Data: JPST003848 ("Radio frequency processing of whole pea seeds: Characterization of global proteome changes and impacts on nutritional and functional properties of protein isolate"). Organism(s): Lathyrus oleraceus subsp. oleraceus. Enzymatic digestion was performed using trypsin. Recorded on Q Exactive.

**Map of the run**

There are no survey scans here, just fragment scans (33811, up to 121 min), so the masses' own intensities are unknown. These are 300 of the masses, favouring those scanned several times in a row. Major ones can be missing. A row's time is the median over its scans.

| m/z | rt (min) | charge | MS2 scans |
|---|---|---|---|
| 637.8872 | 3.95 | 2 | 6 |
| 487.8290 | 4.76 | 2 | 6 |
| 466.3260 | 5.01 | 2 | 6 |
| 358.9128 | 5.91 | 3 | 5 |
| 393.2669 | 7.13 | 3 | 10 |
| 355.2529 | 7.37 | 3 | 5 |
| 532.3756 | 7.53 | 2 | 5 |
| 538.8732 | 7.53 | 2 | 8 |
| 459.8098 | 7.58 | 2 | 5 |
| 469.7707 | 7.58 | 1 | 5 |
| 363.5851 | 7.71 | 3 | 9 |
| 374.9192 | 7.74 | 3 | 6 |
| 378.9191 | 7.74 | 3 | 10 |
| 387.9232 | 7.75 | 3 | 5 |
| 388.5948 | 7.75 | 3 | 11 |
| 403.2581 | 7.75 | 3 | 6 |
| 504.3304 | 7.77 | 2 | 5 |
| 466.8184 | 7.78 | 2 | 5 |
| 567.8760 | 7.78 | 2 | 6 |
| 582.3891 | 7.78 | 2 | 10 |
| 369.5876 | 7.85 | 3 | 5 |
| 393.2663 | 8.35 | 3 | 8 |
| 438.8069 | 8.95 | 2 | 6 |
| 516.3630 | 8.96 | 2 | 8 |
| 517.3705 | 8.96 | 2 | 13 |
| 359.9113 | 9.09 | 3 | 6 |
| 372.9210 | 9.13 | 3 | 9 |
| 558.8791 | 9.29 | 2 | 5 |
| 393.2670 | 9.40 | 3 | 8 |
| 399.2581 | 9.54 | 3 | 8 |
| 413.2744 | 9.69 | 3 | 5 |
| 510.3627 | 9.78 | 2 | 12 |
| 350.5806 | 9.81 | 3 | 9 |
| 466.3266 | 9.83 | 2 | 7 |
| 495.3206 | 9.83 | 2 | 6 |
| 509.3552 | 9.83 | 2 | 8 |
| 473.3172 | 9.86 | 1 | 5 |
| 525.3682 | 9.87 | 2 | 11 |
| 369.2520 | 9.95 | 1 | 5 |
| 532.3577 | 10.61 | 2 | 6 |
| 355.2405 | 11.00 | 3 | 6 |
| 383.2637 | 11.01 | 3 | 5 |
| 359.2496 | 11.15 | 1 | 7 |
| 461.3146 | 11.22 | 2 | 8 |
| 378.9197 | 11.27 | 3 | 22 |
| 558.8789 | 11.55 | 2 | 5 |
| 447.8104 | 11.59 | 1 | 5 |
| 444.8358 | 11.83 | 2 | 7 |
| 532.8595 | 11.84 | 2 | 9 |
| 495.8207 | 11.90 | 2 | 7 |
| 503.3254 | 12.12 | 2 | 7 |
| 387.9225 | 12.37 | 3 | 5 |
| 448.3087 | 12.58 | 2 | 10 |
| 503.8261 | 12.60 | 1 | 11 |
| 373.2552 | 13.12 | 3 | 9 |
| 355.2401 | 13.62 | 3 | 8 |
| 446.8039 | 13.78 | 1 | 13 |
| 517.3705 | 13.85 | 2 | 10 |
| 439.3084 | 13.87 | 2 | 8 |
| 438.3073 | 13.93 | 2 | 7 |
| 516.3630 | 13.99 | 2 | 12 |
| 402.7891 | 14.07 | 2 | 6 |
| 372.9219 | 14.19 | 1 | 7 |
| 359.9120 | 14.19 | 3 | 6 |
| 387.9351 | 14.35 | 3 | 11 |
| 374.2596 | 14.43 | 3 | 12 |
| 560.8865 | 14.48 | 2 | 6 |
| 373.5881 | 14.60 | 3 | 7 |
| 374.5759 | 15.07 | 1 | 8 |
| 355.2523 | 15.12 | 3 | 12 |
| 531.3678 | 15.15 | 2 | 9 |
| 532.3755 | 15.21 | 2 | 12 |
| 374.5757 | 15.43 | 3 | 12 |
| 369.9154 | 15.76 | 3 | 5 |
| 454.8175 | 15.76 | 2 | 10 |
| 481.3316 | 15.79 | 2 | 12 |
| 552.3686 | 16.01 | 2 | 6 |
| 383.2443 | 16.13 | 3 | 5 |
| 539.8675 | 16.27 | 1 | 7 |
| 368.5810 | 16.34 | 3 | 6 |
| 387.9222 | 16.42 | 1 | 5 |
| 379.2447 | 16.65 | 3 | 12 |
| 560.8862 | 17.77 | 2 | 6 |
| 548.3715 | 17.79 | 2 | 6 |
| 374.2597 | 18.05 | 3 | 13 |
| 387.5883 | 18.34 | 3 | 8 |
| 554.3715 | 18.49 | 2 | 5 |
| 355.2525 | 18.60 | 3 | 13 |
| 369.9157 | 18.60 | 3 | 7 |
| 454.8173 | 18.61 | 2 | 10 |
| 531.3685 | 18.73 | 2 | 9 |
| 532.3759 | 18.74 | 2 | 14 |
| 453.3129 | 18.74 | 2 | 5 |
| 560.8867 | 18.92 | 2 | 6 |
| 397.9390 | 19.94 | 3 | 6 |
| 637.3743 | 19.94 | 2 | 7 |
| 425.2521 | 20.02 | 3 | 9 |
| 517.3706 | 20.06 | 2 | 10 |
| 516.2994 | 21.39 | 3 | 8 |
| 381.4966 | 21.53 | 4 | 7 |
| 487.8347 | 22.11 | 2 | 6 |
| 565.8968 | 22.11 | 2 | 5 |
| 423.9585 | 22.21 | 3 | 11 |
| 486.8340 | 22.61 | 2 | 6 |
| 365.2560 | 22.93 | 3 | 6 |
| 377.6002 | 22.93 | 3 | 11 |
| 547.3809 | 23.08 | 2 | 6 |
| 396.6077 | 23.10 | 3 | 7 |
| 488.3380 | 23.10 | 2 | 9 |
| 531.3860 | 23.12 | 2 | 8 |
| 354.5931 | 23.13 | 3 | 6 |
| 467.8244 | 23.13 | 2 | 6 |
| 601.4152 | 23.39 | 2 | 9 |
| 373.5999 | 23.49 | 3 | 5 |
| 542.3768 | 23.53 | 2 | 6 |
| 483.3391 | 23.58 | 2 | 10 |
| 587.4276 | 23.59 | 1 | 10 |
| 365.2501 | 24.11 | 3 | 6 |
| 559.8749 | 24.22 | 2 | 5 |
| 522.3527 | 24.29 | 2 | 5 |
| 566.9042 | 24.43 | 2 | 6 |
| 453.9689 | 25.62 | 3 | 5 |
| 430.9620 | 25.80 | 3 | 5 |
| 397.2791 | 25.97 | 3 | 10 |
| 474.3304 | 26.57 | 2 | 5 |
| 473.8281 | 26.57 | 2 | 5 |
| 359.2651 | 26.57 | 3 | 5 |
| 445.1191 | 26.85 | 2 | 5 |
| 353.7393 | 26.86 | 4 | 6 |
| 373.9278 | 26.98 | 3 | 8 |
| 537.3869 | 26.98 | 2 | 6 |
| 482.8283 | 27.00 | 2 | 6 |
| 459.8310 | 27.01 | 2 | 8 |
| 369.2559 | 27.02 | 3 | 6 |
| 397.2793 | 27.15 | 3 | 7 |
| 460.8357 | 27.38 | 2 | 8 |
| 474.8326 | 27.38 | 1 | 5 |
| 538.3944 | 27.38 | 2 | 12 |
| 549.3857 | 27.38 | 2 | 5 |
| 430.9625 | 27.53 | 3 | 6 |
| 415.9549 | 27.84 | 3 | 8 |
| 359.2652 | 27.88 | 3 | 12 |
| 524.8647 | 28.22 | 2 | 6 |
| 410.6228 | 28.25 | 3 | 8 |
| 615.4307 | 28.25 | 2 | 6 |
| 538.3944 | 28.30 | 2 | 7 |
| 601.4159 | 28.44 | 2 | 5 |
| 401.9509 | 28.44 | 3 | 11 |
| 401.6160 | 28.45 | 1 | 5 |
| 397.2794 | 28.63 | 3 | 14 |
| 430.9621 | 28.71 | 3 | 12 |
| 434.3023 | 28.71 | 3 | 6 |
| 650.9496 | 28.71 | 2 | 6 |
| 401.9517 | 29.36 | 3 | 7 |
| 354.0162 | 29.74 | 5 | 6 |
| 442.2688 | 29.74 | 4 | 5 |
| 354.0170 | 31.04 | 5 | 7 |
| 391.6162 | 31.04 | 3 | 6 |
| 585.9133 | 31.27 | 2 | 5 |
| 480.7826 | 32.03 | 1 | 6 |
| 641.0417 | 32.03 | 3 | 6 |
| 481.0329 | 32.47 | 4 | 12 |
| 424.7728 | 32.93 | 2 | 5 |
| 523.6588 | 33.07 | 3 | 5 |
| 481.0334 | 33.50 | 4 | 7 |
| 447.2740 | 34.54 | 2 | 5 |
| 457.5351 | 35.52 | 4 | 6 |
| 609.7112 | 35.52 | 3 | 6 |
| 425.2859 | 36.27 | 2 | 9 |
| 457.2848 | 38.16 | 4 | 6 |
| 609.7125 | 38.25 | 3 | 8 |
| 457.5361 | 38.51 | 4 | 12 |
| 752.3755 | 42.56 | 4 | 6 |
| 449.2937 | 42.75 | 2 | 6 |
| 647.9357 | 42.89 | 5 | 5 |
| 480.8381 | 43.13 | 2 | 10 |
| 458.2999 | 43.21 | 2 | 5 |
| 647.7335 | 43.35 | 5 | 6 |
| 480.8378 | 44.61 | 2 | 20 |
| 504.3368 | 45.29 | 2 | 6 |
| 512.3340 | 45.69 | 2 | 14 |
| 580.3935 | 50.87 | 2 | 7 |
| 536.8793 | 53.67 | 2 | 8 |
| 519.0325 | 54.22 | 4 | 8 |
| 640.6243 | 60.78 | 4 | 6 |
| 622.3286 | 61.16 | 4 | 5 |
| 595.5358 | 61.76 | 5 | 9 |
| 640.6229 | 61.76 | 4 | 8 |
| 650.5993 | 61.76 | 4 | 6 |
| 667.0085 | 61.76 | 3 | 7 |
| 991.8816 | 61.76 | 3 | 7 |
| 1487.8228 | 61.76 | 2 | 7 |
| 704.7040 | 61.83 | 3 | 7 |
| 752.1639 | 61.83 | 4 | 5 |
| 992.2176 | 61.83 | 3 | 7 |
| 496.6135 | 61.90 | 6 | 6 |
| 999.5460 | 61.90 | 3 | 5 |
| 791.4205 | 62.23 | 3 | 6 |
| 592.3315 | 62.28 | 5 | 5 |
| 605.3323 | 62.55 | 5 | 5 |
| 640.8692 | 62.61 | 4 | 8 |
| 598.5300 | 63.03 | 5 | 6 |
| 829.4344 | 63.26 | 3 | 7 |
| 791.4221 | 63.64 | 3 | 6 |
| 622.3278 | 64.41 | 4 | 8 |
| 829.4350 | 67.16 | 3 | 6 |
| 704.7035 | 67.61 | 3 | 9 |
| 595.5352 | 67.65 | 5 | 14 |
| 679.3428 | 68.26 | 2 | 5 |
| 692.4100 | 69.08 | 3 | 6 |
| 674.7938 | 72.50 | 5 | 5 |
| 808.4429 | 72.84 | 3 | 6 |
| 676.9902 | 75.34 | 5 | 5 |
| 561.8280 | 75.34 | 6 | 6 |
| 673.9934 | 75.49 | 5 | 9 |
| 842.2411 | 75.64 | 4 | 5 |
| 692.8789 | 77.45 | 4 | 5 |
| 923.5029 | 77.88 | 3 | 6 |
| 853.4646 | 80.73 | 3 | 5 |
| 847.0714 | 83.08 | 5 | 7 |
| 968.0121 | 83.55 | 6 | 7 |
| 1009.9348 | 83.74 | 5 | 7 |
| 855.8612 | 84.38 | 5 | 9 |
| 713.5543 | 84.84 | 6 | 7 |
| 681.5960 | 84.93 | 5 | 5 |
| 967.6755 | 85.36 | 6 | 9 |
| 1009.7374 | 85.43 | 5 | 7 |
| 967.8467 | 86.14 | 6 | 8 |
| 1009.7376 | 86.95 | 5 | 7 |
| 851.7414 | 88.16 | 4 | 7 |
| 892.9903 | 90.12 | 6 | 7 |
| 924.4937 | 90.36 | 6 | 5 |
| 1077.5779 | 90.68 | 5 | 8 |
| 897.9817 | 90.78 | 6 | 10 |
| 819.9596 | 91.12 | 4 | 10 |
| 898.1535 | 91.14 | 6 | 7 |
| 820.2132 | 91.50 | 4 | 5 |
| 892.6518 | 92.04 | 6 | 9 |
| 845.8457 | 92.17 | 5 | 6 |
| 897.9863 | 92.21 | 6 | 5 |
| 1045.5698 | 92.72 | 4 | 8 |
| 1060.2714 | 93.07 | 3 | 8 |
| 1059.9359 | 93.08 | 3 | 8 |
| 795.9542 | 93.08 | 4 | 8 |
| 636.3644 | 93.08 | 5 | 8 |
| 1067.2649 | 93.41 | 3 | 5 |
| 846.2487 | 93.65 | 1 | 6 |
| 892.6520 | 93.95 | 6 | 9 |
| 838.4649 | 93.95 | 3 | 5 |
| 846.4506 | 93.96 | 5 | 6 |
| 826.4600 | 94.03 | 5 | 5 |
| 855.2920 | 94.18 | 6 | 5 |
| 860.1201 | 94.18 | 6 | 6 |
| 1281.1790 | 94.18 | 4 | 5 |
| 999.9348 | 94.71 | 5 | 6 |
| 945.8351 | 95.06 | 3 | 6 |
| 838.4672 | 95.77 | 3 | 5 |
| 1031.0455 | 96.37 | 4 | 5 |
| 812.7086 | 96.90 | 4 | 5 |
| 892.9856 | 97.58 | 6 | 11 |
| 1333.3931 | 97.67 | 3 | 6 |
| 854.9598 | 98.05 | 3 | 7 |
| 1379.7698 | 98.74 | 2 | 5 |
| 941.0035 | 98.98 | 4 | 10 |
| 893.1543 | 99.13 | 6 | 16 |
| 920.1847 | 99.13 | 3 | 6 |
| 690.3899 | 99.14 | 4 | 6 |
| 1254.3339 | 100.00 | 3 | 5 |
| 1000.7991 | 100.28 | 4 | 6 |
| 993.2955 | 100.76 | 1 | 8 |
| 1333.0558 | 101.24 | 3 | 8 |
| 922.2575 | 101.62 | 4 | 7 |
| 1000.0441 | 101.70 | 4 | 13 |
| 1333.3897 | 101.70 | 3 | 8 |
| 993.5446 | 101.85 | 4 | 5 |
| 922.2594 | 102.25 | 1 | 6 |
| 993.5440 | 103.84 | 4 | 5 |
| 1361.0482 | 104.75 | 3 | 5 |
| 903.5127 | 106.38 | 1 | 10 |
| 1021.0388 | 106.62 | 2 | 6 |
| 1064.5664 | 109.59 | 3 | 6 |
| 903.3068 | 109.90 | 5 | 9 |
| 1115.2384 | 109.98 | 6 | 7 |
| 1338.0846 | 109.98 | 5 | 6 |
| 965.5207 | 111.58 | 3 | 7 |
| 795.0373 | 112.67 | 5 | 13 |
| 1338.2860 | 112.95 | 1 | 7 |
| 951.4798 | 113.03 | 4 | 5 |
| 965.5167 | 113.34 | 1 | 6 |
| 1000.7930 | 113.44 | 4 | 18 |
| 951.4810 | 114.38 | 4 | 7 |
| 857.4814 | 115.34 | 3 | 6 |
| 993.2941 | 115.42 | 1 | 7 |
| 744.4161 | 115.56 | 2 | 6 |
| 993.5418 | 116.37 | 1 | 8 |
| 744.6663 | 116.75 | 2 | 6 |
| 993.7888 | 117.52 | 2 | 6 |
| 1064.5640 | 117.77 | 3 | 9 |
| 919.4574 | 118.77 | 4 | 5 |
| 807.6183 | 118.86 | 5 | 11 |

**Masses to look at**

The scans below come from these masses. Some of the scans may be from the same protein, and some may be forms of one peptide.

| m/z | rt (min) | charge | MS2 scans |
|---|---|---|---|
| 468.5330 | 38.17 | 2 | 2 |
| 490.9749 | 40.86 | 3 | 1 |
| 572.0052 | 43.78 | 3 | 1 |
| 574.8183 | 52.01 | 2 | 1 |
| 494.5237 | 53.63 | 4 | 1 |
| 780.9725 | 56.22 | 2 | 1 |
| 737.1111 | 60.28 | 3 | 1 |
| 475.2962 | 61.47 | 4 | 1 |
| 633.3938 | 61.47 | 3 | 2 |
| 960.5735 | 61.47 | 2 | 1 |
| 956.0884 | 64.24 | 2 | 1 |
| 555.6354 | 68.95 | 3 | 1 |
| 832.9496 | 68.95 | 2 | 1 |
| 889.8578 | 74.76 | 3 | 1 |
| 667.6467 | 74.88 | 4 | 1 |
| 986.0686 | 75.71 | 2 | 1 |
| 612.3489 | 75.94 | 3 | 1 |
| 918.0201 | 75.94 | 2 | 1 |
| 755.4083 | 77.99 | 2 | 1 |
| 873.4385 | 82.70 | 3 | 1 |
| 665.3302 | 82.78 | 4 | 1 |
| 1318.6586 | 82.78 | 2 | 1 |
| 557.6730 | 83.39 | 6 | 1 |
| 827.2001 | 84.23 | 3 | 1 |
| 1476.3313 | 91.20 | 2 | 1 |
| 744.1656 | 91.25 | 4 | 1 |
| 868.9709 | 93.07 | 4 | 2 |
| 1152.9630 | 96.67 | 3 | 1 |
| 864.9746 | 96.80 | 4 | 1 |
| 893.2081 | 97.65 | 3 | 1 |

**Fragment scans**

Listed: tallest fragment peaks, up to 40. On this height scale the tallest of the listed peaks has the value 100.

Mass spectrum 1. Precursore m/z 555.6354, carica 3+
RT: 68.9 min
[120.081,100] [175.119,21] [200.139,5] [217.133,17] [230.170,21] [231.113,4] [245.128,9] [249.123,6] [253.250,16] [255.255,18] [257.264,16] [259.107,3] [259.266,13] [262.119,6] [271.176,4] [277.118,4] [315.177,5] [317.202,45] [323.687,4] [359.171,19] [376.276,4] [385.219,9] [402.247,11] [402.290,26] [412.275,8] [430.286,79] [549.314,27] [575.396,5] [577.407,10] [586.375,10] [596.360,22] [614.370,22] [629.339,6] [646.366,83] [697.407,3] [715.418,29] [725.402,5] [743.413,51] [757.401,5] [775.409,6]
Fragment assignments: 120.081 (imm(F)), 175.119 (y1), 217.133 (internal-PF-CO), 230.170 (intact tag), 245.128 (internal-PF), 249.123 (internal-EF-CO), 259.107 (internal-EF-H2O), 262.119 (internal-FN), 271.176 (y2-NH3), 277.118 (internal-EF), 315.177 (y5-NH3++), 317.202 (b1), 323.687 (y5++), 359.171 (internal-PFN), 385.219 (y3-NH3), 402.247 (y3), 402.290 (a2), 412.275 (b2-H2O), 430.286 (b2), 549.314 (y4), 586.375 (a4), 596.360 (b4-H2O), 614.370 (b4), 629.339 (y5-NH3), 646.366 (y5), 715.418 (a5), 725.402 (b5-H2O), 743.413 (b5), 757.401 (y6-H2O), 775.409 (y6)
Peptide call: (+229.16)-SLPSEFEPFNLR [99%]

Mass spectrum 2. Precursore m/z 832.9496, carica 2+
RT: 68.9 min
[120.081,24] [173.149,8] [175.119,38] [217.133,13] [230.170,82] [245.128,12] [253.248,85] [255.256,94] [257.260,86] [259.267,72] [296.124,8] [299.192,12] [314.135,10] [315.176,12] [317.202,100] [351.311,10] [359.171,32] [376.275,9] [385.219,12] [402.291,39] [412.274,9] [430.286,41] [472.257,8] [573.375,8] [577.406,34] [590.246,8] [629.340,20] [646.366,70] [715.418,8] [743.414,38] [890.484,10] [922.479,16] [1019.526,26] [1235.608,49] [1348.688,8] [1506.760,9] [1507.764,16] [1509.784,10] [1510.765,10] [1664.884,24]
Same neutral mass as scan 1, at another charge and at about the same time. The peaks in common include scan 1's b1, b2, b5, y1 and y5.
Fragment assignments: 120.081 (imm(F)), 175.119 (y1), 217.133 (internal-PF-CO), 230.170 (intact tag), 245.128 (internal-PF), 296.124 (internal-PSE-H2O), 314.135 (internal-PSE), 317.202 (b1), 359.171 (internal-PFN), 385.219 (y3-NH3), 402.291 (a2), 412.274 (b2-H2O), 430.286 (b2), 472.257 (internal-PFNL), 590.246 (internal-PSEFE), 629.340 (y5-NH3), 646.366 (y5), 715.418 (a5), 743.414 (b5), 890.484 (b6), 922.479 (y7), 1019.526 (b7), 1235.608 (y10), 1348.688 (y11), 1664.884 (parent)
Peptide call: (+229.16)-SLPSEFEPFNLR [99%]

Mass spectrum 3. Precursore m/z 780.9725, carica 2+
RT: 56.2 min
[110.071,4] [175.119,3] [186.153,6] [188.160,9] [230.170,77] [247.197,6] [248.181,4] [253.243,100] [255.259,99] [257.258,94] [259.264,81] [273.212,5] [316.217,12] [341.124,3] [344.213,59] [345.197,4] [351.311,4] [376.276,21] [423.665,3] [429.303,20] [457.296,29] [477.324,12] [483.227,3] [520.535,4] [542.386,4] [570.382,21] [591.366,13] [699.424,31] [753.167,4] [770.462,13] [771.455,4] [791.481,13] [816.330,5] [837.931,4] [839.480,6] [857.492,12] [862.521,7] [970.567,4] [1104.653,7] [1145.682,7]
Fragment assignments: 230.170 (intact tag), 316.217 (a1), 344.213 (b1), 376.276 (y1), 429.303 (a2), 457.296 (b2), 477.324 (y2), 542.386 (a3), 570.382 (b3), 591.366 (y3), 699.424 (b4), 770.462 (b5), 791.481 (y5), 839.480 (b6-H2O), 857.492 (b6), 862.521 (y6), 1104.653 (y8)
Peptide call: (+229.16)-NILEASLNTK(+229.16) [99%]

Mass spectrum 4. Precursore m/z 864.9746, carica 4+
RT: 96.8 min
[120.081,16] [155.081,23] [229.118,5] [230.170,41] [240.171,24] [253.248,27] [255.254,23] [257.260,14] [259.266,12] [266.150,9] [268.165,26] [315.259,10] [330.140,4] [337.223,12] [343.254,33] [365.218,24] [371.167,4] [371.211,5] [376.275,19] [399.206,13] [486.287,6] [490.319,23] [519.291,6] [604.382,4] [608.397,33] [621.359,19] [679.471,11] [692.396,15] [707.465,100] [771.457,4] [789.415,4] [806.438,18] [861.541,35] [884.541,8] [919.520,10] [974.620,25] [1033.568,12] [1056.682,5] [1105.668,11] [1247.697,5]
Fragment assignments: 120.081 (imm(F)), 155.081 (internal-PG), 229.118 (internal-EV), 230.170 (intact tag), 266.150 (internal-PPA), 268.165 (internal-PAV), 315.259 (a1), 330.140 (internal-SGGQ), 343.254 (b1), 365.218 (internal-PPAV), 376.275 (y1), 399.206 (internal-PGIM), 490.319 (y2), 519.291 (internal-PPAVPG), 608.397 (b4), 621.359 (y3), 679.471 (a5), 692.396 (y4), 707.465 (b5), 789.415 (y5-NH3), 806.438 (y5), 861.541 (b7), 919.520 (y6), 974.620 (b8), 1033.568 (y7), 1105.668 (b9), 1247.697 (y9)
Peptide call: (+229.16)-IPPAVPGIMFLSGGQSEVEATLNLNAMNK(+229.16) [99%]

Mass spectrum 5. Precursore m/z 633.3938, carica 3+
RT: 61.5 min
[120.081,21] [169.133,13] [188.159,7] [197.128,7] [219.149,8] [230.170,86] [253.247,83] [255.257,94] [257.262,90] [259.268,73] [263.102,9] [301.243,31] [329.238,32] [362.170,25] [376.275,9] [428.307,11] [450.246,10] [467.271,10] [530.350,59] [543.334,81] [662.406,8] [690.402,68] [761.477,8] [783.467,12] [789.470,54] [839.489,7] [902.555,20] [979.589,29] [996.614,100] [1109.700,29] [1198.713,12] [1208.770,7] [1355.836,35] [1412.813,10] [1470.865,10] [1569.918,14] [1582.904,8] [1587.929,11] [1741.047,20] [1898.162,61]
Fragment assignments: 120.081 (imm(F)), 169.133 (internal-PV-CO), 197.128 (internal-PV), 230.170 (intact tag), 263.102 (internal-DF), 301.243 (a1), 329.238 (b1), 362.170 (internal-VDF), 376.275 (y1), 428.307 (b2), 467.271 (internal-PVNR), 530.350 (y3), 543.334 (b3), 662.406 (a4), 690.402 (b4), 761.477 (a5), 783.467 (y5-NH3), 789.470 (b5), 902.555 (b6), 979.589 (y7-NH3), 996.614 (y7), 1109.700 (y8), 1208.770 (y9), 1355.836 (y10), 1470.865 (y11), 1569.918 (y12), 1898.162 (parent)
Peptide call: (+229.16)-VVDFVIPVNRPGK(+229.16) [99%]

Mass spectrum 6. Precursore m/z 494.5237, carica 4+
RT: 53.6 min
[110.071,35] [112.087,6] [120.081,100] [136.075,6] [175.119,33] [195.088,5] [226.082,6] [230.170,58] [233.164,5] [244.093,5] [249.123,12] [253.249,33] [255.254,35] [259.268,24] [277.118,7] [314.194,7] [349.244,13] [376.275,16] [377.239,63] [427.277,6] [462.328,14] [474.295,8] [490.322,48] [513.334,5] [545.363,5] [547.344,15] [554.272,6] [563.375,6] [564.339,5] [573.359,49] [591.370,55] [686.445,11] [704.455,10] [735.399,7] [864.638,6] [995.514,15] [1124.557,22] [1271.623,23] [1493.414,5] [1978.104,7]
Fragment assignments: 110.071 (imm(H)), 112.087 (imm(R-NH3)), 120.081 (imm(F)), 175.119 (y1), 195.088 (internal-GH), 226.082 (internal-EN-H2O), 230.170 (intact tag), 244.093 (internal-EN), 249.123 (internal-FE-CO), 277.118 (internal-FE), 314.194 (y2-NH3), 349.244 (a1), 377.239 (b1), 427.277 (y3-NH3), 462.328 (a2), 490.322 (b2), 554.272 (y9-NH3++), 563.375 (a3), 564.339 (y4-NH3), 573.359 (b3-H2O), 591.370 (b3), 686.445 (b4-H2O), 704.455 (b4), 735.399 (y6-NH3), 995.514 (y8), 1124.557 (y9), 1271.623 (y10)
Peptide call: (+229.16)-FLTLFENENGHIRR [99%]

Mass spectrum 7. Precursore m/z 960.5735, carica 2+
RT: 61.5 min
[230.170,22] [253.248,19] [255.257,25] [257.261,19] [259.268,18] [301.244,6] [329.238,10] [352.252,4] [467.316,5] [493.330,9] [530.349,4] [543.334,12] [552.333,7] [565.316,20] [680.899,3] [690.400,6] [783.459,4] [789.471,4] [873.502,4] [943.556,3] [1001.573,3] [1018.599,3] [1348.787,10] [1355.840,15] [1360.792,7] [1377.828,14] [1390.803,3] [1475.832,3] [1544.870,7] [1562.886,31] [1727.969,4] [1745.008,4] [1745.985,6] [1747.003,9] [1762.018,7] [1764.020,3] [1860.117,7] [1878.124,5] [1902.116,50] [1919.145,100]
Fragment assignments: none made
Peptide call: not identified

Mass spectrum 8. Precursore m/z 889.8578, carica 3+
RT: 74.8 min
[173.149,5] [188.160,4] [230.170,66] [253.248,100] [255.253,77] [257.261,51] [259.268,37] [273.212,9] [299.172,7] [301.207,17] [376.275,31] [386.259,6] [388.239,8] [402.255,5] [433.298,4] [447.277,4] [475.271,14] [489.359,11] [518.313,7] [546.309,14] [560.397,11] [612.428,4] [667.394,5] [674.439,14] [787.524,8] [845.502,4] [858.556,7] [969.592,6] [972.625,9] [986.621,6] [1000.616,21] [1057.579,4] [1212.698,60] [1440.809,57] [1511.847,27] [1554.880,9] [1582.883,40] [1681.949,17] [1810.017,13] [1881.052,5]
Fragment assignments: 230.170 (intact tag), 273.212 (a1), 299.172 (internal-AVQ), 301.207 (b1), 376.275 (y1), 388.239 (b2), 447.277 (a3), 475.271 (b3), 489.359 (y2), 518.313 (a4), 546.309 (b4), 560.397 (y3), 667.394 (internal-PK(+229.16)PD), 674.439 (y4), 787.524 (y5), 858.556 (y6), 969.592 (y7-NH3), 972.625 (a6), 986.621 (y7), 1000.616 (b6), 1212.698 (b8), 1440.809 (b10), 1511.847 (b11), 1554.880 (a12), 1582.883 (b12), 1681.949 (b13), 1810.017 (b14), 1881.052 (b15)
Peptide call: (+229.16)-ASSAPK(+229.16)PDIDAAVQALNALK(+229.16) [99%]

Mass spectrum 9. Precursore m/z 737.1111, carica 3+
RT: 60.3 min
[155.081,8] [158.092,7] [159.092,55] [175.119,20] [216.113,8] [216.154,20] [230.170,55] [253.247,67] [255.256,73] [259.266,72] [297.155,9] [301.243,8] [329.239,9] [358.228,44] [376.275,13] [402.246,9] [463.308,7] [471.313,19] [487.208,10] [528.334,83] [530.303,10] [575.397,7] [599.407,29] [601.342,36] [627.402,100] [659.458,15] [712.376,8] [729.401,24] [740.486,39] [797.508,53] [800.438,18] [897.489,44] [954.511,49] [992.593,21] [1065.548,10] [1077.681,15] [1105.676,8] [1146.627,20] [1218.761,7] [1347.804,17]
Against scan 3, the neutral mass is about 648.38 Da heavier. The peaks in common include that scan's y1. Moved by the same mass: that scan's b1 to 992.593 (b5 here), b2 to 1105.676 (b6 here), b3 to 1218.761 (b7 here), b4 to 1347.804 (b8 here).
Fragment assignments: 230.170 (intact tag), 376.275 (y1), 992.593 (b5), 1077.681 (a6), 1105.676 (b6), 1218.761 (b7), 1347.804 (b8)
Peptide call: (+229.16)-GFSK(+229.16)NILEASLNTK(+229.16) [90%]
Apparently also in the isolation window: (+229.16)-QIGVIGWGSQGPAQAQNLR [z=3] - 175.119 (y1), 402.246 (y3), 471.313 (b2), 528.334 (b3), 530.303 (y4), 601.342 (y5), 627.402 (b4), 729.401 (y6), 740.486 (b5), 797.508 (b6), 800.438 (y7), 897.489 (y8), 954.511 (y9)

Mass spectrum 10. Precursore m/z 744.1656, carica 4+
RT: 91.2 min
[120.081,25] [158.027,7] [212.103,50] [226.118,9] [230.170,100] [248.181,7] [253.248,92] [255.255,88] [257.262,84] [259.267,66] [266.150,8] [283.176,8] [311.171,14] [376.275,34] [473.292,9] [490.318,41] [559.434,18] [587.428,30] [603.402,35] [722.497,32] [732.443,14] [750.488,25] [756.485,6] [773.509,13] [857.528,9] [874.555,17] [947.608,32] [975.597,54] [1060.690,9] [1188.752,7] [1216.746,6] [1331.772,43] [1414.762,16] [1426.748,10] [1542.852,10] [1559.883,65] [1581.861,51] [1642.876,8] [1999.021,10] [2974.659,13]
Fragment assignments: 230.170 (intact tag), 376.275 (y1), 473.292 (y2-NH3), 490.318 (y2), 559.434 (a1), 587.428 (b1), 603.402 (y3), 722.497 (a2), 750.488 (b2), 947.608 (a4), 975.597 (b4), 1188.752 (a6), 1216.746 (b6), 1331.772 (b7), 1414.762 (y10), 1542.852 (b9-NH3), 1559.883 (b9), 1642.876 (y12)
Peptide call: (+229.16)-K(+229.16)YPQLQDLDILVSC(+45.99)VEINK(+229.16) with a sodium ion in place of a proton (+21.982 Da) (unlocalised) [40%]

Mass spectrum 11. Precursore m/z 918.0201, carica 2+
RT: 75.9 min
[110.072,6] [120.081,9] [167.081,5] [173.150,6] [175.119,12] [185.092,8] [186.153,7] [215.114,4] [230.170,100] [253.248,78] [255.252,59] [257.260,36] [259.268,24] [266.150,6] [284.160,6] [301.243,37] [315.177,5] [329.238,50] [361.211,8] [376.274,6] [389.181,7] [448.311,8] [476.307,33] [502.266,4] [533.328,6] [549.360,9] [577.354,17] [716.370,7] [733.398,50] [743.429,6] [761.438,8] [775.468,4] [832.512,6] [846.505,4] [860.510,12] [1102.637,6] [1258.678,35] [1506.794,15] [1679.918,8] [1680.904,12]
Fragment assignments: 120.081 (imm(F)), 167.081 (internal-PS-H2O), 175.119 (y1), 185.092 (internal-PS), 215.114 (y2-NH3), 230.170 (intact tag), 266.150 (internal-PSV-H2O), 284.160 (internal-PSV), 301.243 (a1), 329.238 (b1), 389.181 (internal-PSFG), 448.311 (a2), 476.307 (b2), 502.266 (internal-PSFGI), 549.360 (a3), 577.354 (b3), 716.370 (y7-NH3), 733.398 (y7), 743.429 (b5-H2O), 761.438 (b5), 832.512 (a6), 860.510 (b6), 1102.637 (b8), 1258.678 (y12), 1506.794 (y14)
Peptide call: (+229.16)-VFTPSVIEPSFGIGR [99%]

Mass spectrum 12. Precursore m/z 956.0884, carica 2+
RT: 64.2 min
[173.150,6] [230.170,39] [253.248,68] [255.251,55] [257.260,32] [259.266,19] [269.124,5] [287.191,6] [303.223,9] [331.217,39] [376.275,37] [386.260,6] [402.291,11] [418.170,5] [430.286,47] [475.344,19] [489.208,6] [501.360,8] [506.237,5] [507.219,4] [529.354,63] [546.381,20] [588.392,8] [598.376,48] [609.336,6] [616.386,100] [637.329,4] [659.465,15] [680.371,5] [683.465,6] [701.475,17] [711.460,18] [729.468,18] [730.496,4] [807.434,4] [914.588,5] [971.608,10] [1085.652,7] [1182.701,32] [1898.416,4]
Fragment assignments: 230.170 (intact tag), 269.124 (internal-PNG), 303.223 (a1), 331.217 (b1), 376.275 (y1), 402.291 (a2), 430.286 (b2), 475.344 (y2), 501.360 (a3), 529.354 (b3), 546.381 (y3), 588.392 (a4), 598.376 (b4-H2O), 616.386 (b4), 659.465 (y4), 701.475 (a5), 711.460 (b5-H2O), 729.468 (b5), 730.496 (y5), 914.588 (y7), 971.608 (y8), 1085.652 (y9), 1182.701 (y10)
Peptide call: (+229.16)-TVVSIPNGPSALAVK(+229.16) [99%]

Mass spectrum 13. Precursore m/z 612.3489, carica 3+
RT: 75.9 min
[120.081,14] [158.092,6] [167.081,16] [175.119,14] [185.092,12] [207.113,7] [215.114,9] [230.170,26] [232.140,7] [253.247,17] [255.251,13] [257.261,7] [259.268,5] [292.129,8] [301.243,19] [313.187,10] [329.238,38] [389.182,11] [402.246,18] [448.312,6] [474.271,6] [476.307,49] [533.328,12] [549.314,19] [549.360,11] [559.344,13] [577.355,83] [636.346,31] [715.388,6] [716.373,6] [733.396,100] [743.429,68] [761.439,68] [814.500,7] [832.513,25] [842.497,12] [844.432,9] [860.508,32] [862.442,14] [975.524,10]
The same neutral mass as scan 11, in a different charge state and at about the same time. Recurring here: that scan's b1, b2, b3, b5, b6, y1 and y7.
Fragment assignments: 120.081 (imm(F)), 158.092 (y1-NH3), 167.081 (internal-PS-H2O), 175.119 (y1), 185.092 (internal-PS), 215.114 (y2-NH3), 230.170 (intact tag), 232.140 (y2), 292.129 (internal-SFG), 301.243 (a1), 329.238 (b1), 389.182 (internal-PSFG), 402.246 (y4), 448.312 (a2), 476.307 (b2), 549.314 (y5), 549.360 (a3), 559.344 (b3-H2O), 577.355 (b3), 636.346 (y6), 715.388 (y7-H2O), 716.373 (y7-NH3), 733.396 (y7), 743.429 (b5-H2O), 761.439 (b5), 832.513 (a6), 842.497 (b6-H2O), 844.432 (y8-H2O), 860.508 (b6), 862.442 (y8), 975.524 (y9)
Peptide call: (+229.16)-VFTPSVIEPSFGIGR [99%]

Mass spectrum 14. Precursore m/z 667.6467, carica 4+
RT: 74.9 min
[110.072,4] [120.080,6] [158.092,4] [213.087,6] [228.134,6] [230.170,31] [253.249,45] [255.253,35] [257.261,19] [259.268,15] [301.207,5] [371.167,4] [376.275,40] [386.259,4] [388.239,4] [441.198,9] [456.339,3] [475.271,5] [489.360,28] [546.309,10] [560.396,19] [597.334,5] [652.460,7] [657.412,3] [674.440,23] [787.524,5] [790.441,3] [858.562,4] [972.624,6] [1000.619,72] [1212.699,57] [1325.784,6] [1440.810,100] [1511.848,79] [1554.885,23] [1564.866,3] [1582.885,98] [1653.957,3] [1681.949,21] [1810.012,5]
The same neutral mass as scan 8, in a different charge state and at about the same time. Recurring here: scan 8's b13, b14, y1, y2, y3, y4, y5 and y6.
Fragment assignments: 213.087 (internal-PD), 228.134 (internal-VQ), 230.170 (intact tag), 301.207 (b1), 376.275 (y1), 388.239 (b2), 441.198 (internal-PDID), 475.271 (b3), 489.360 (y2), 546.309 (b4), 560.396 (y3), 657.412 (y4-NH3), 674.440 (y4), 787.524 (y5), 858.562 (y6), 972.624 (a6), 1000.619 (b6), 1212.699 (b8), 1325.784 (b9), 1440.810 (b10), 1511.848 (b11), 1554.885 (a12), 1564.866 (b12-H2O), 1582.885 (b12), 1653.957 (a13), 1681.949 (b13), 1810.012 (b14)
Peptide call: (+229.16)-ASSAPK(+229.16)PDIDAAVQALNALK(+229.16) [99%]

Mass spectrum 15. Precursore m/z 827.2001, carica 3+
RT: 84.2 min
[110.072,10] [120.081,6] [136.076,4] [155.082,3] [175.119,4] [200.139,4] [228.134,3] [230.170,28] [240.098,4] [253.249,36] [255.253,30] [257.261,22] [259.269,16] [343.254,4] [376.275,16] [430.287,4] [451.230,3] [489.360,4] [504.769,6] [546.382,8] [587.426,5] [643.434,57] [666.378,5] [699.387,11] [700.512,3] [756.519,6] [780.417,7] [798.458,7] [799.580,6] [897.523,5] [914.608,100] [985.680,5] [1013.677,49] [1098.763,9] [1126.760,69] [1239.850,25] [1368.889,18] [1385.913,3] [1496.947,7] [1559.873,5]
Fragment assignments: 155.082 (internal-PG), 200.139 (internal-NI-CO), 228.134 (internal-NI), 230.170 (intact tag), 376.275 (y1), 489.360 (y2), 546.382 (y3), 587.426 (b1), 643.434 (y4), 700.512 (b2), 756.519 (y5), 799.580 (b3), 914.608 (b4), 985.680 (a5), 1013.677 (b5), 1098.763 (a6), 1126.760 (b6), 1239.850 (b7), 1368.889 (b8), 1496.947 (b9)
Peptide call: (+229.16)-K(+229.16)IVDVLIEQNIIPGIK(+229.16) [99%]

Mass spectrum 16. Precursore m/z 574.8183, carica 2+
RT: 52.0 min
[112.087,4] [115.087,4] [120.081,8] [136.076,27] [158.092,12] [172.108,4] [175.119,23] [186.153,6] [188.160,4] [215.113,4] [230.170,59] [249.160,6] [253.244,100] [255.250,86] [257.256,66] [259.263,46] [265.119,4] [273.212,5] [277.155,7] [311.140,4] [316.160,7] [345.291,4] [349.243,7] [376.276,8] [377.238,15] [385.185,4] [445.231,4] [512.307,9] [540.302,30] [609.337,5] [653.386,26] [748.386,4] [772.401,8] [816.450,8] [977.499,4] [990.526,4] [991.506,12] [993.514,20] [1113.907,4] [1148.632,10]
Fragment assignments: 112.087 (imm(R-NH3)), 120.081 (imm(F)), 136.076 (imm(Y)), 158.092 (y1-NH3), 175.119 (y1), 215.113 (y2-NH3), 230.170 (intact tag), 316.160 (y3-NH3), 349.243 (a1), 377.238 (b1), 512.307 (a2), 540.302 (b2), 609.337 (y5), 653.386 (b3), 772.401 (y6), 816.450 (b4), 1148.632 (parent)
Peptide call: (+229.16)-FYLYTGR [99%]

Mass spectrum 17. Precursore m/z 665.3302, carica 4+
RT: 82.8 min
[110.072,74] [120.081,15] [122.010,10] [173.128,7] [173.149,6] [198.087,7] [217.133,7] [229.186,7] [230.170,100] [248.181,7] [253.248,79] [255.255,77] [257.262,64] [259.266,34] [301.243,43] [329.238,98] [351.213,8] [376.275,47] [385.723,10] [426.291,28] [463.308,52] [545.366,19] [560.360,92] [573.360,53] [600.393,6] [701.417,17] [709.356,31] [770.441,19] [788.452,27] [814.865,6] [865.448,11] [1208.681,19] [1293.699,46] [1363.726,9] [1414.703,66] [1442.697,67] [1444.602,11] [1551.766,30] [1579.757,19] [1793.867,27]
Fragment assignments: none made
Peptide call: no reliable match

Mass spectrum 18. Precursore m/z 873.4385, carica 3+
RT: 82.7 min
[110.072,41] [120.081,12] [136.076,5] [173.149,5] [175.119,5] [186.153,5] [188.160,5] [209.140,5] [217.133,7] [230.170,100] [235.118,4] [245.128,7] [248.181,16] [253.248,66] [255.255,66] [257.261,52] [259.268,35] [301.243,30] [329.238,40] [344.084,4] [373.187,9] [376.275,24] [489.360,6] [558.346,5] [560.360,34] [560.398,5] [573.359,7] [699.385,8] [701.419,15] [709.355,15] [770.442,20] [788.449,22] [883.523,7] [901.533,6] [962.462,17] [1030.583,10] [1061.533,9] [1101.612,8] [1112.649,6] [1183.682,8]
Fragment assignments: 110.072 (imm(H)), 120.081 (imm(F)), 217.133 (internal-PF-CO), 230.170 (intact tag), 245.128 (internal-PF), 301.243 (a1), 329.238 (b1), 344.084 (internal-GC[+45.9877]H), 373.187 (internal-PFQ), 376.275 (y1), 560.360 (y3), 573.359 (b3), 701.419 (b4), 709.355 (y4), 770.442 (b5-H2O), 788.449 (b5), 883.523 (b6-H2O), 901.533 (b6), 962.462 (y7), 1030.583 (b7), 1061.533 (y8), 1101.612 (b8)
Peptide call: [+229.1629]-VPFQSLEALGC[+45.9877]HVD[-18.0106]GVC[+45.9877]PSK[+229.1629] [40%]

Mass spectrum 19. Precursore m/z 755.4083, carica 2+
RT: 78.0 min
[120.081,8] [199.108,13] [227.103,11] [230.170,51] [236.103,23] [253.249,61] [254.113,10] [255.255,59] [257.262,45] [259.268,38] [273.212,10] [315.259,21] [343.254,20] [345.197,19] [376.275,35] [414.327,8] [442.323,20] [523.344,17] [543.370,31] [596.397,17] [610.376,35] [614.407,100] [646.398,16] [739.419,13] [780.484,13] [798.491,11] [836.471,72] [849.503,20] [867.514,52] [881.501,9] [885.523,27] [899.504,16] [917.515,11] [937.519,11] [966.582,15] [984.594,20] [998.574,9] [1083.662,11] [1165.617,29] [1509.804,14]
Fragment assignments: 120.081 (imm(F)), 230.170 (intact tag), 345.197 (b1), 1165.617 (y9), 1509.804 (parent)
Peptide call: (+229.16)-DPVFSFWLNR [60%]

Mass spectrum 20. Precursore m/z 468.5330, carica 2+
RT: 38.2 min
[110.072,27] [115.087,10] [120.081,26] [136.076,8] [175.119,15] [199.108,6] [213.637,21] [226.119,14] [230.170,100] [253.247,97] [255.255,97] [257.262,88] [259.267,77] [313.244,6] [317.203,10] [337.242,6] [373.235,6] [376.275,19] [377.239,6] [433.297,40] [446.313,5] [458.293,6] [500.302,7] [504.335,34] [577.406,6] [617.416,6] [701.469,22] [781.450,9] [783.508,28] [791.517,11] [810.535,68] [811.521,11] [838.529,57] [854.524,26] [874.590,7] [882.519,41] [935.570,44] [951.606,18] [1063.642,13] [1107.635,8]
Fragment assignments: none made
Peptide call: not identified

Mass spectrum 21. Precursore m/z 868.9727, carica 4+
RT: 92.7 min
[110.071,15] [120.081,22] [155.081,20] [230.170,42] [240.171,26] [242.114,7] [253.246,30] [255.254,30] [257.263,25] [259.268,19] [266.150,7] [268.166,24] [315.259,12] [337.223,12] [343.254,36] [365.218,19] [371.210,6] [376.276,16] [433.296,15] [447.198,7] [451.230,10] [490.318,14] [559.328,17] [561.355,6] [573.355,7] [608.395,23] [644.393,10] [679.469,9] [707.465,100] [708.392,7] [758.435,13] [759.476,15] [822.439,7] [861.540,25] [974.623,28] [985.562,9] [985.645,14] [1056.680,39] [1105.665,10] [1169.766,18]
Relative to scan 4, this peptide measures about 15.99 Da heavier. Shared peaks include that scan's b1, b4, b5, b7, b8, b9, y1 and y2. Moved by the same mass: that scan's y4 to 708.392, y5 to 822.439.
Fragment assignments: 120.081 (imm(F)), 230.170 (intact tag), 266.150 (internal-PPA), 268.166 (internal-PAV), 315.259 (a1), 343.254 (b1), 365.218 (internal-PPAV), 376.276 (y1), 490.318 (y2), 573.355 (y3-CH4SO), 608.395 (b4), 644.393 (y4-CH4SO), 679.469 (a5), 707.465 (b5), 708.392 (y4), 758.435 (y5-CH4SO), 822.439 (y5), 861.540 (b7), 974.623 (b8), 985.562 (y7-CH4SO), 1105.665 (b9)
Peptide call: (+229.16)-IPPAVPGIMFLSGGQSEVEATLNLNAM(+15.99)NK(+229.16) [90%]

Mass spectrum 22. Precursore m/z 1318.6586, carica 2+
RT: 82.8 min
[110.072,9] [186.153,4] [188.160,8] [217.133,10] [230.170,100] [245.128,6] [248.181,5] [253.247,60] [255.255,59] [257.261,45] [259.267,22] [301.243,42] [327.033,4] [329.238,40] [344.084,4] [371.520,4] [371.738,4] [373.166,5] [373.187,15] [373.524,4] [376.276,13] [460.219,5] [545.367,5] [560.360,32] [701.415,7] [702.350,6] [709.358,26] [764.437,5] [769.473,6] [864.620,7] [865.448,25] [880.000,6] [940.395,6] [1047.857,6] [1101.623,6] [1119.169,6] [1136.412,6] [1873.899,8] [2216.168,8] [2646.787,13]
Fragment assignments: 110.072 (imm(H)), 230.170 (intact tag), 301.243 (a1), 329.238 (b1), 344.084 (internal-GC[+45.9877]H), 373.187 (internal-PFQ), 376.276 (y1), 460.219 (internal-PFQS), 545.367 (a3), 560.360 (y3), 701.415 (b4), 702.350 (internal-PFQSLE), 709.358 (y4), 865.448 (y6), 1101.623 (b8)
Peptide call: [+229.1629]-VPFQSLEALGC[+45.9877]HVDGVC[+45.9877]PSK[+229.1629] [90%]

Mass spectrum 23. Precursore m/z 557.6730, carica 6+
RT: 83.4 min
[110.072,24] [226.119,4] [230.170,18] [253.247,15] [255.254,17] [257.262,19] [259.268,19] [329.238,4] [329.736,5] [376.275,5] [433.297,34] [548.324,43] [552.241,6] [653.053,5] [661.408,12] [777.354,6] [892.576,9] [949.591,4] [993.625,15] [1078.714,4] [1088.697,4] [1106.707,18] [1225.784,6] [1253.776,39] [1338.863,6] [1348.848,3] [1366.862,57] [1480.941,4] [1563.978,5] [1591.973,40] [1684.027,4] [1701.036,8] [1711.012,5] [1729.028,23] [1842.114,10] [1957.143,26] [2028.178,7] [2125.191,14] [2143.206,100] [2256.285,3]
Fragment assignments: 110.072 (imm(H)), 226.119 (internal-PQ), 230.170 (intact tag), 329.736 (b2++), 376.275 (y1), 433.297 (y2), 548.324 (y3), 653.053 (b13+++), 661.408 (y4), 892.576 (b4), 993.625 (b5), 1078.714 (a6), 1088.697 (b6-H2O), 1106.707 (b6), 1225.784 (a7), 1253.776 (b7), 1338.863 (a8), 1348.848 (b8-H2O), 1366.862 (b8), 1563.978 (a10), 1591.973 (b10), 1701.036 (a11), 1711.012 (b11-H2O), 1729.028 (b11), 1842.114 (b12), 1957.143 (b13), 2028.178 (b14), 2125.191 (b15-H2O), 2143.206 (b15), 2256.285 (b16)
Peptide call: (+229.16)-AK(+229.16)PHTIFLPQHIDADLILVVLN(+0.98)GK(+229.16) [99%]

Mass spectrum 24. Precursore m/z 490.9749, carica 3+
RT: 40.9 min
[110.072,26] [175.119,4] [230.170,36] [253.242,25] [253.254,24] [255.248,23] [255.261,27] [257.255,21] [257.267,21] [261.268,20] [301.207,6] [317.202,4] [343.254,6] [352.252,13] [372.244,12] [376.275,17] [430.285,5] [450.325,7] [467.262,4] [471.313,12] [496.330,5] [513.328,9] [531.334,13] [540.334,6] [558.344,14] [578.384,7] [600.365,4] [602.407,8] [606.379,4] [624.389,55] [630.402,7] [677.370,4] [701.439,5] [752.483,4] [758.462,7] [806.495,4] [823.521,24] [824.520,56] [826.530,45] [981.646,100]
Fragment assignments: 110.072 (imm(H)), 230.170 (intact tag), 317.202 (b1), 376.275 (y1), 430.285 (b2), 531.334 (b3), 600.365 (y3), 602.407 (a4), 630.402 (b4), 701.439 (b5), 758.462 (b6)
Peptide call: (+229.16)-SLTVAGISHK(+229.16) [90%]

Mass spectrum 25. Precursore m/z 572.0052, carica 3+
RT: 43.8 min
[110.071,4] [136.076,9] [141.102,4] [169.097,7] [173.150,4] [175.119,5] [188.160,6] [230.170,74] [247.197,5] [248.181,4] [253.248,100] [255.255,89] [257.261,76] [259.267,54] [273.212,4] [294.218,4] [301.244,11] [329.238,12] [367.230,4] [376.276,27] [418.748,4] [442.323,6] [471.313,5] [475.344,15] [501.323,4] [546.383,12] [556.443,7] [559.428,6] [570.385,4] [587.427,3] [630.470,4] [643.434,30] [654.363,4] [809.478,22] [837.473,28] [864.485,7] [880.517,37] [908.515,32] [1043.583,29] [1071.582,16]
Fragment assignments: 136.076 (imm(Y)), 230.170 (intact tag), 294.218 (b1++), 376.276 (y1), 475.344 (y2), 546.383 (y3), 559.428 (a1), 587.427 (b1), 643.434 (y4), 809.478 (a3), 837.473 (b3), 880.517 (a4), 908.515 (b4), 1043.583 (a5), 1071.582 (b5)
Peptide call: [+229.1629]-K[+229.1629]C[+45.9877]TAYPAVK[+229.1629] [90%]

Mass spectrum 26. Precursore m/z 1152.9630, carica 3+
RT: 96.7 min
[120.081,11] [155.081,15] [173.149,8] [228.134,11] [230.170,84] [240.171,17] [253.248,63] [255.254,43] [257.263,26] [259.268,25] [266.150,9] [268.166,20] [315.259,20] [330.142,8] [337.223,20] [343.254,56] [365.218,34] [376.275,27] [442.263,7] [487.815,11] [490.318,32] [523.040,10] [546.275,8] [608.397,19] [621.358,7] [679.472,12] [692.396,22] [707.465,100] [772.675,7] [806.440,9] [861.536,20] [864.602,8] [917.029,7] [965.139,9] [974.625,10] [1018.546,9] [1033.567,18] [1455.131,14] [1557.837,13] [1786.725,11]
Same neutral mass as scan 4, at another charge and at about the same time. Shared peaks include scan 4's b7, b8, y1, y2, y3, y4, y5 and y7.
Fragment assignments: 120.081 (imm(F)), 155.081 (internal-PG), 228.134 (internal-LN), 230.170 (intact tag), 266.150 (internal-PPA), 268.166 (internal-PAV), 315.259 (a1), 330.142 (internal-SGGQ), 343.254 (b1), 365.218 (internal-PPAV), 376.275 (y1), 442.263 (internal-TLNL), 490.318 (y2), 546.275 (internal-PGIMF), 608.397 (b4), 621.358 (y3), 679.472 (a5), 692.396 (y4), 707.465 (b5), 806.440 (y5), 861.536 (b7), 974.625 (b8), 1033.567 (y7)
Peptide call: (+229.16)-IPPAVPGIMFLSGGQSEVEATLNLNAMNK(+229.16) [90%]

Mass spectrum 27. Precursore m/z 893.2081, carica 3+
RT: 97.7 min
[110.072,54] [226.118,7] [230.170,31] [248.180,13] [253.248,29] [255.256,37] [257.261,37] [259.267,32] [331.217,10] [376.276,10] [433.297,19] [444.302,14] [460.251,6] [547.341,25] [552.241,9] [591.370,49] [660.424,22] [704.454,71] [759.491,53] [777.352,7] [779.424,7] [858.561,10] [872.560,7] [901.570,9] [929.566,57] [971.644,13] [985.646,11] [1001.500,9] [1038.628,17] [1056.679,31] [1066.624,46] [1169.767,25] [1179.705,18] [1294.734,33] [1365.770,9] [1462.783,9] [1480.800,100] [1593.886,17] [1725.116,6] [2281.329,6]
Fragment assignments: 110.072 (imm(H)), 226.118 (internal-PQ), 230.170 (intact tag), 331.217 (b1), 376.276 (y1), 433.297 (y2), 444.302 (b2), 547.341 (y3), 591.370 (b3), 660.424 (y4), 704.454 (b4), 759.491 (y5), 858.561 (y6), 901.570 (a6), 929.566 (b6), 971.644 (y7), 1038.628 (a7), 1066.624 (b7), 1179.705 (b8), 1294.734 (b9), 1365.770 (b10), 1462.783 (b11-H2O), 1480.800 (b11), 1593.886 (b12)
Peptide call: (+229.16)-TIFLPQHIDADLILVVLNGK(+229.16) [99%]

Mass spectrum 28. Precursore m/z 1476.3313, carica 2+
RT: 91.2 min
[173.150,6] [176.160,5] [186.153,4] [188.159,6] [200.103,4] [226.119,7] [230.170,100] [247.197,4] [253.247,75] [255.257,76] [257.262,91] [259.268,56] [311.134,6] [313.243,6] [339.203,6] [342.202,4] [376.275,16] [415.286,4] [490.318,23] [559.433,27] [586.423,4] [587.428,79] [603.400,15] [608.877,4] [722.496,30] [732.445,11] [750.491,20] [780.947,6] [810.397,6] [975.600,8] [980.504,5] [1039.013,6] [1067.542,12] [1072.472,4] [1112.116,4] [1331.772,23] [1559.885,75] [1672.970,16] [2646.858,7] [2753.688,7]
Fragment assignments: 226.119 (internal-PQ), 230.170 (intact tag), 339.203 (internal-PQL), 342.202 (internal-LDI), 376.275 (y1), 490.318 (y2), 559.433 (a1), 587.428 (b1), 603.400 (y3), 722.496 (a2), 732.445 (y4), 750.491 (b2), 975.600 (b4), 980.504 (y6), 1067.542 (y7), 1331.772 (b7), 1559.885 (b9), 1672.970 (b10)
Peptide call: [+229.1629]-K[+229.1629]YPQLQDLDILVSC[+45.9877]VEINK[+229.1629] [90%]

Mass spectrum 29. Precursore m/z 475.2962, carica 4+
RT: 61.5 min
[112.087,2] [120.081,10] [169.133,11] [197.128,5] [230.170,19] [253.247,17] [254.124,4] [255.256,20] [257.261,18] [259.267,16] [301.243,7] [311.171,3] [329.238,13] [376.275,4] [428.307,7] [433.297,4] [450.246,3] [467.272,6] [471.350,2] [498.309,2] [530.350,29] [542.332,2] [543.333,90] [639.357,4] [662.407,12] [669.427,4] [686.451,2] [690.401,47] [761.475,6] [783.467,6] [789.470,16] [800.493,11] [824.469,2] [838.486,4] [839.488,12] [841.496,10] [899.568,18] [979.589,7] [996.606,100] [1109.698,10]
The same neutral mass as scan 5, in a different charge state and at about the same time. Recurring here: that scan's b2, b3, b4, b5, y1, y3, y7 and y8.
Fragment assignments: 112.087 (imm(R-NH3)), 120.081 (imm(F)), 169.133 (internal-PV-CO), 197.128 (internal-PV), 230.170 (intact tag), 301.243 (a1), 311.171 (internal-PVN), 329.238 (b1), 376.275 (y1), 428.307 (b2), 433.297 (y2), 467.272 (internal-PVNR), 530.350 (y3), 543.333 (b3), 662.407 (a4), 669.427 (y4-NH3), 686.451 (y4), 690.401 (b4), 761.475 (a5), 783.467 (y5-NH3), 789.470 (b5), 800.493 (y5), 899.568 (y6), 979.589 (y7-NH3), 996.606 (y7), 1109.698 (y8)
Peptide call: (+229.16)-VVDFVIPVNRPGK(+229.16) [99%]

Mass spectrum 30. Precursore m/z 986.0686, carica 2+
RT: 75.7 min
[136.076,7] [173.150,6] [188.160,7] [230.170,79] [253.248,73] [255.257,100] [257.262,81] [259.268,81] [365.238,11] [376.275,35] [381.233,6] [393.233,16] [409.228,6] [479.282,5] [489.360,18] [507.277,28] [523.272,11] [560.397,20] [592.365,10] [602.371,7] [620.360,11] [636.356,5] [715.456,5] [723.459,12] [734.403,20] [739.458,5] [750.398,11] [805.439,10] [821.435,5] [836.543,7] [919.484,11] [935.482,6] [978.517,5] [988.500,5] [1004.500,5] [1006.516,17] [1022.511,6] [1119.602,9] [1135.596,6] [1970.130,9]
Fragment assignments: 136.076 (imm(Y)), 230.170 (intact tag), 376.275 (y1), 489.360 (y2), 739.458 (y4), 978.517 (a7), 988.500 (b7-H2O), 1006.516 (b7), 1119.602 (b8)
Peptide call: (+229.16)-LADDFTNLLYSLK(+229.16) [75%]

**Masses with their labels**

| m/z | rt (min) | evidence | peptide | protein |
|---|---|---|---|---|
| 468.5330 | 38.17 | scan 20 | unlabelled | - |
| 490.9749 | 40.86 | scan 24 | (+229.16)-SLTVAGISHK(+229.16) | glycine--tRNA ligase (A0A9D4Y4F8) |
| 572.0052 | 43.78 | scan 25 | [+229.1629]-K[+229.1629]C[+45.9877]TAYPAVK[+229.1629] | Protein DJ-1 D (A0A9D4WV12) |
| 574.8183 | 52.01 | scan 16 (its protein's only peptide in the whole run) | (+229.16)-FYLYTGR | Tryptophan--tRNA ligase, cytoplasmic (A0A9D4XMT4) (rests on one peptide) |
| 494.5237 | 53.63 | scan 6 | (+229.16)-FLTLFENENGHIRR | CVCA |
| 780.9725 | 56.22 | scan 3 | (+229.16)-NILEASLNTK(+229.16) | CVCA |
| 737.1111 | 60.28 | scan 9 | (+229.16)-GFSK(+229.16)NILEASLNTK(+229.16) | CVCA |
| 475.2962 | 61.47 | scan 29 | (+229.16)-VVDFVIPVNRPGK(+229.16) | CVCA |
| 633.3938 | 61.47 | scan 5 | (+229.16)-VVDFVIPVNRPGK(+229.16) | CVCA |
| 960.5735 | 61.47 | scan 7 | unlabelled | - |
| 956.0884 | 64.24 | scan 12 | (+229.16)-TVVSIPNGPSALAVK(+229.16) | Fructose-bisphosphate aldolase 1, chloroplastic (Q01516) |
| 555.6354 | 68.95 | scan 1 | (+229.16)-SLPSEFEPFNLR | CVCA |
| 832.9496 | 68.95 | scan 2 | (+229.16)-SLPSEFEPFNLR | CVCA |
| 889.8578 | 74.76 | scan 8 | (+229.16)-ASSAPK(+229.16)PDIDAAVQALNALK(+229.16) | glycine--tRNA ligase (A0A9D4Y4F8) |
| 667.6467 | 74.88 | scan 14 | (+229.16)-ASSAPK(+229.16)PDIDAAVQALNALK(+229.16) | glycine--tRNA ligase (A0A9D4Y4F8) |
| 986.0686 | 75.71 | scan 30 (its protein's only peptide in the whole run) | (+229.16)-LADDFTNLLYSLK(+229.16) (uncertain) | Pre-mRNA-processing protein 40A (A0A9D5A2X0), if the peptide is right (rests on one peptide) |
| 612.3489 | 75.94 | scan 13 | (+229.16)-VFTPSVIEPSFGIGR | glycine--tRNA ligase (A0A9D4Y4F8) |
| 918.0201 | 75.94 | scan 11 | (+229.16)-VFTPSVIEPSFGIGR | glycine--tRNA ligase (A0A9D4Y4F8) |
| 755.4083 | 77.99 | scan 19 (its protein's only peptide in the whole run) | (+229.16)-DPVFSFWLNR (uncertain) | Bifunctional AP-4-A phosphorylase/ADP sulfurylase (A0A9D5BP74), if the peptide is right (rests on one peptide) |
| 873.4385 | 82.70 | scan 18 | [+229.1629]-VPFQSLEALGC[+45.9877]HVD[-18.0106]GVC[+45.9877]PSK[+229.1629] (only a guess) | Protein DJ-1 D (A0A9D4WV12), if the peptide is right |
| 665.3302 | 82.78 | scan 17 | unlabelled | - |
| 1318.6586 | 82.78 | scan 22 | [+229.1629]-VPFQSLEALGC[+45.9877]HVDGVC[+45.9877]PSK[+229.1629] | Protein DJ-1 D (A0A9D4WV12) |
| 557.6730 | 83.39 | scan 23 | (+229.16)-AK(+229.16)PHTIFLPQHIDADLILVVLN(+0.98)GK(+229.16) | CVCA |
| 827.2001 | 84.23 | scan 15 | (+229.16)-K(+229.16)IVDVLIEQNIIPGIK(+229.16) | Fructose-bisphosphate aldolase 1, chloroplastic (Q01516) |
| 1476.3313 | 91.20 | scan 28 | [+229.1629]-K[+229.1629]YPQLQDLDILVSC[+45.9877]VEINK[+229.1629] | CVCA |
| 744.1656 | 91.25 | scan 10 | (+229.16)-K(+229.16)YPQLQDLDILVSC(+45.99)VEINK(+229.16) and a sodium ion in place of a proton (+21.982 Da), position not fixed by the fragments (only a guess) | CVCA, if the peptide is right |
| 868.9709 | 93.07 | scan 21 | (+229.16)-IPPAVPGIMFLSGGQSEVEATLNLNAM(+15.99)NK(+229.16) | Fructose-bisphosphate aldolase 1, chloroplastic (Q01516) |
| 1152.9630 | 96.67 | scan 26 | (+229.16)-IPPAVPGIMFLSGGQSEVEATLNLNAMNK(+229.16) | Fructose-bisphosphate aldolase 1, chloroplastic (Q01516) |
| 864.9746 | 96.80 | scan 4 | (+229.16)-IPPAVPGIMFLSGGQSEVEATLNLNAMNK(+229.16) | Fructose-bisphosphate aldolase 1, chloroplastic (Q01516) |
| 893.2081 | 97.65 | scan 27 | (+229.16)-TIFLPQHIDADLILVVLNGK(+229.16) | CVCA |

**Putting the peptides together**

- Scans 1, 2, 3, 5, 6, 9, 23, 27, 28 and 29: 8 peptides of Convicilin (CVCA, P13915). These scans cover residues 162-175, 199-222, 265-277, 293-306, 362-373 and 394-412 of its 571 residues. Scan 10 may belong here too.
- Scans 4, 12, 15, 21 and 26: 3 peptides of Fructose-bisphosphate aldolase 1, chloroplastic (Q01516). These scans cover residues 89-104, 146-160 and 256-284 of its 356 residues.
- Scans 8, 11, 13, 14 and 24: 3 peptides of glycine--tRNA ligase (KIW84_036266, A0A9D4Y4F8). These scans cover residues 64-83, 558-572 and 629-638 of its 719 residues.
- Scans 22 and 25: 2 peptides of Protein DJ-1 D (KIW84_054138, A0A9D4WV12). These scans cover residues 214-233 and 328-336 of its 387 residues. Scan 18 may belong here too.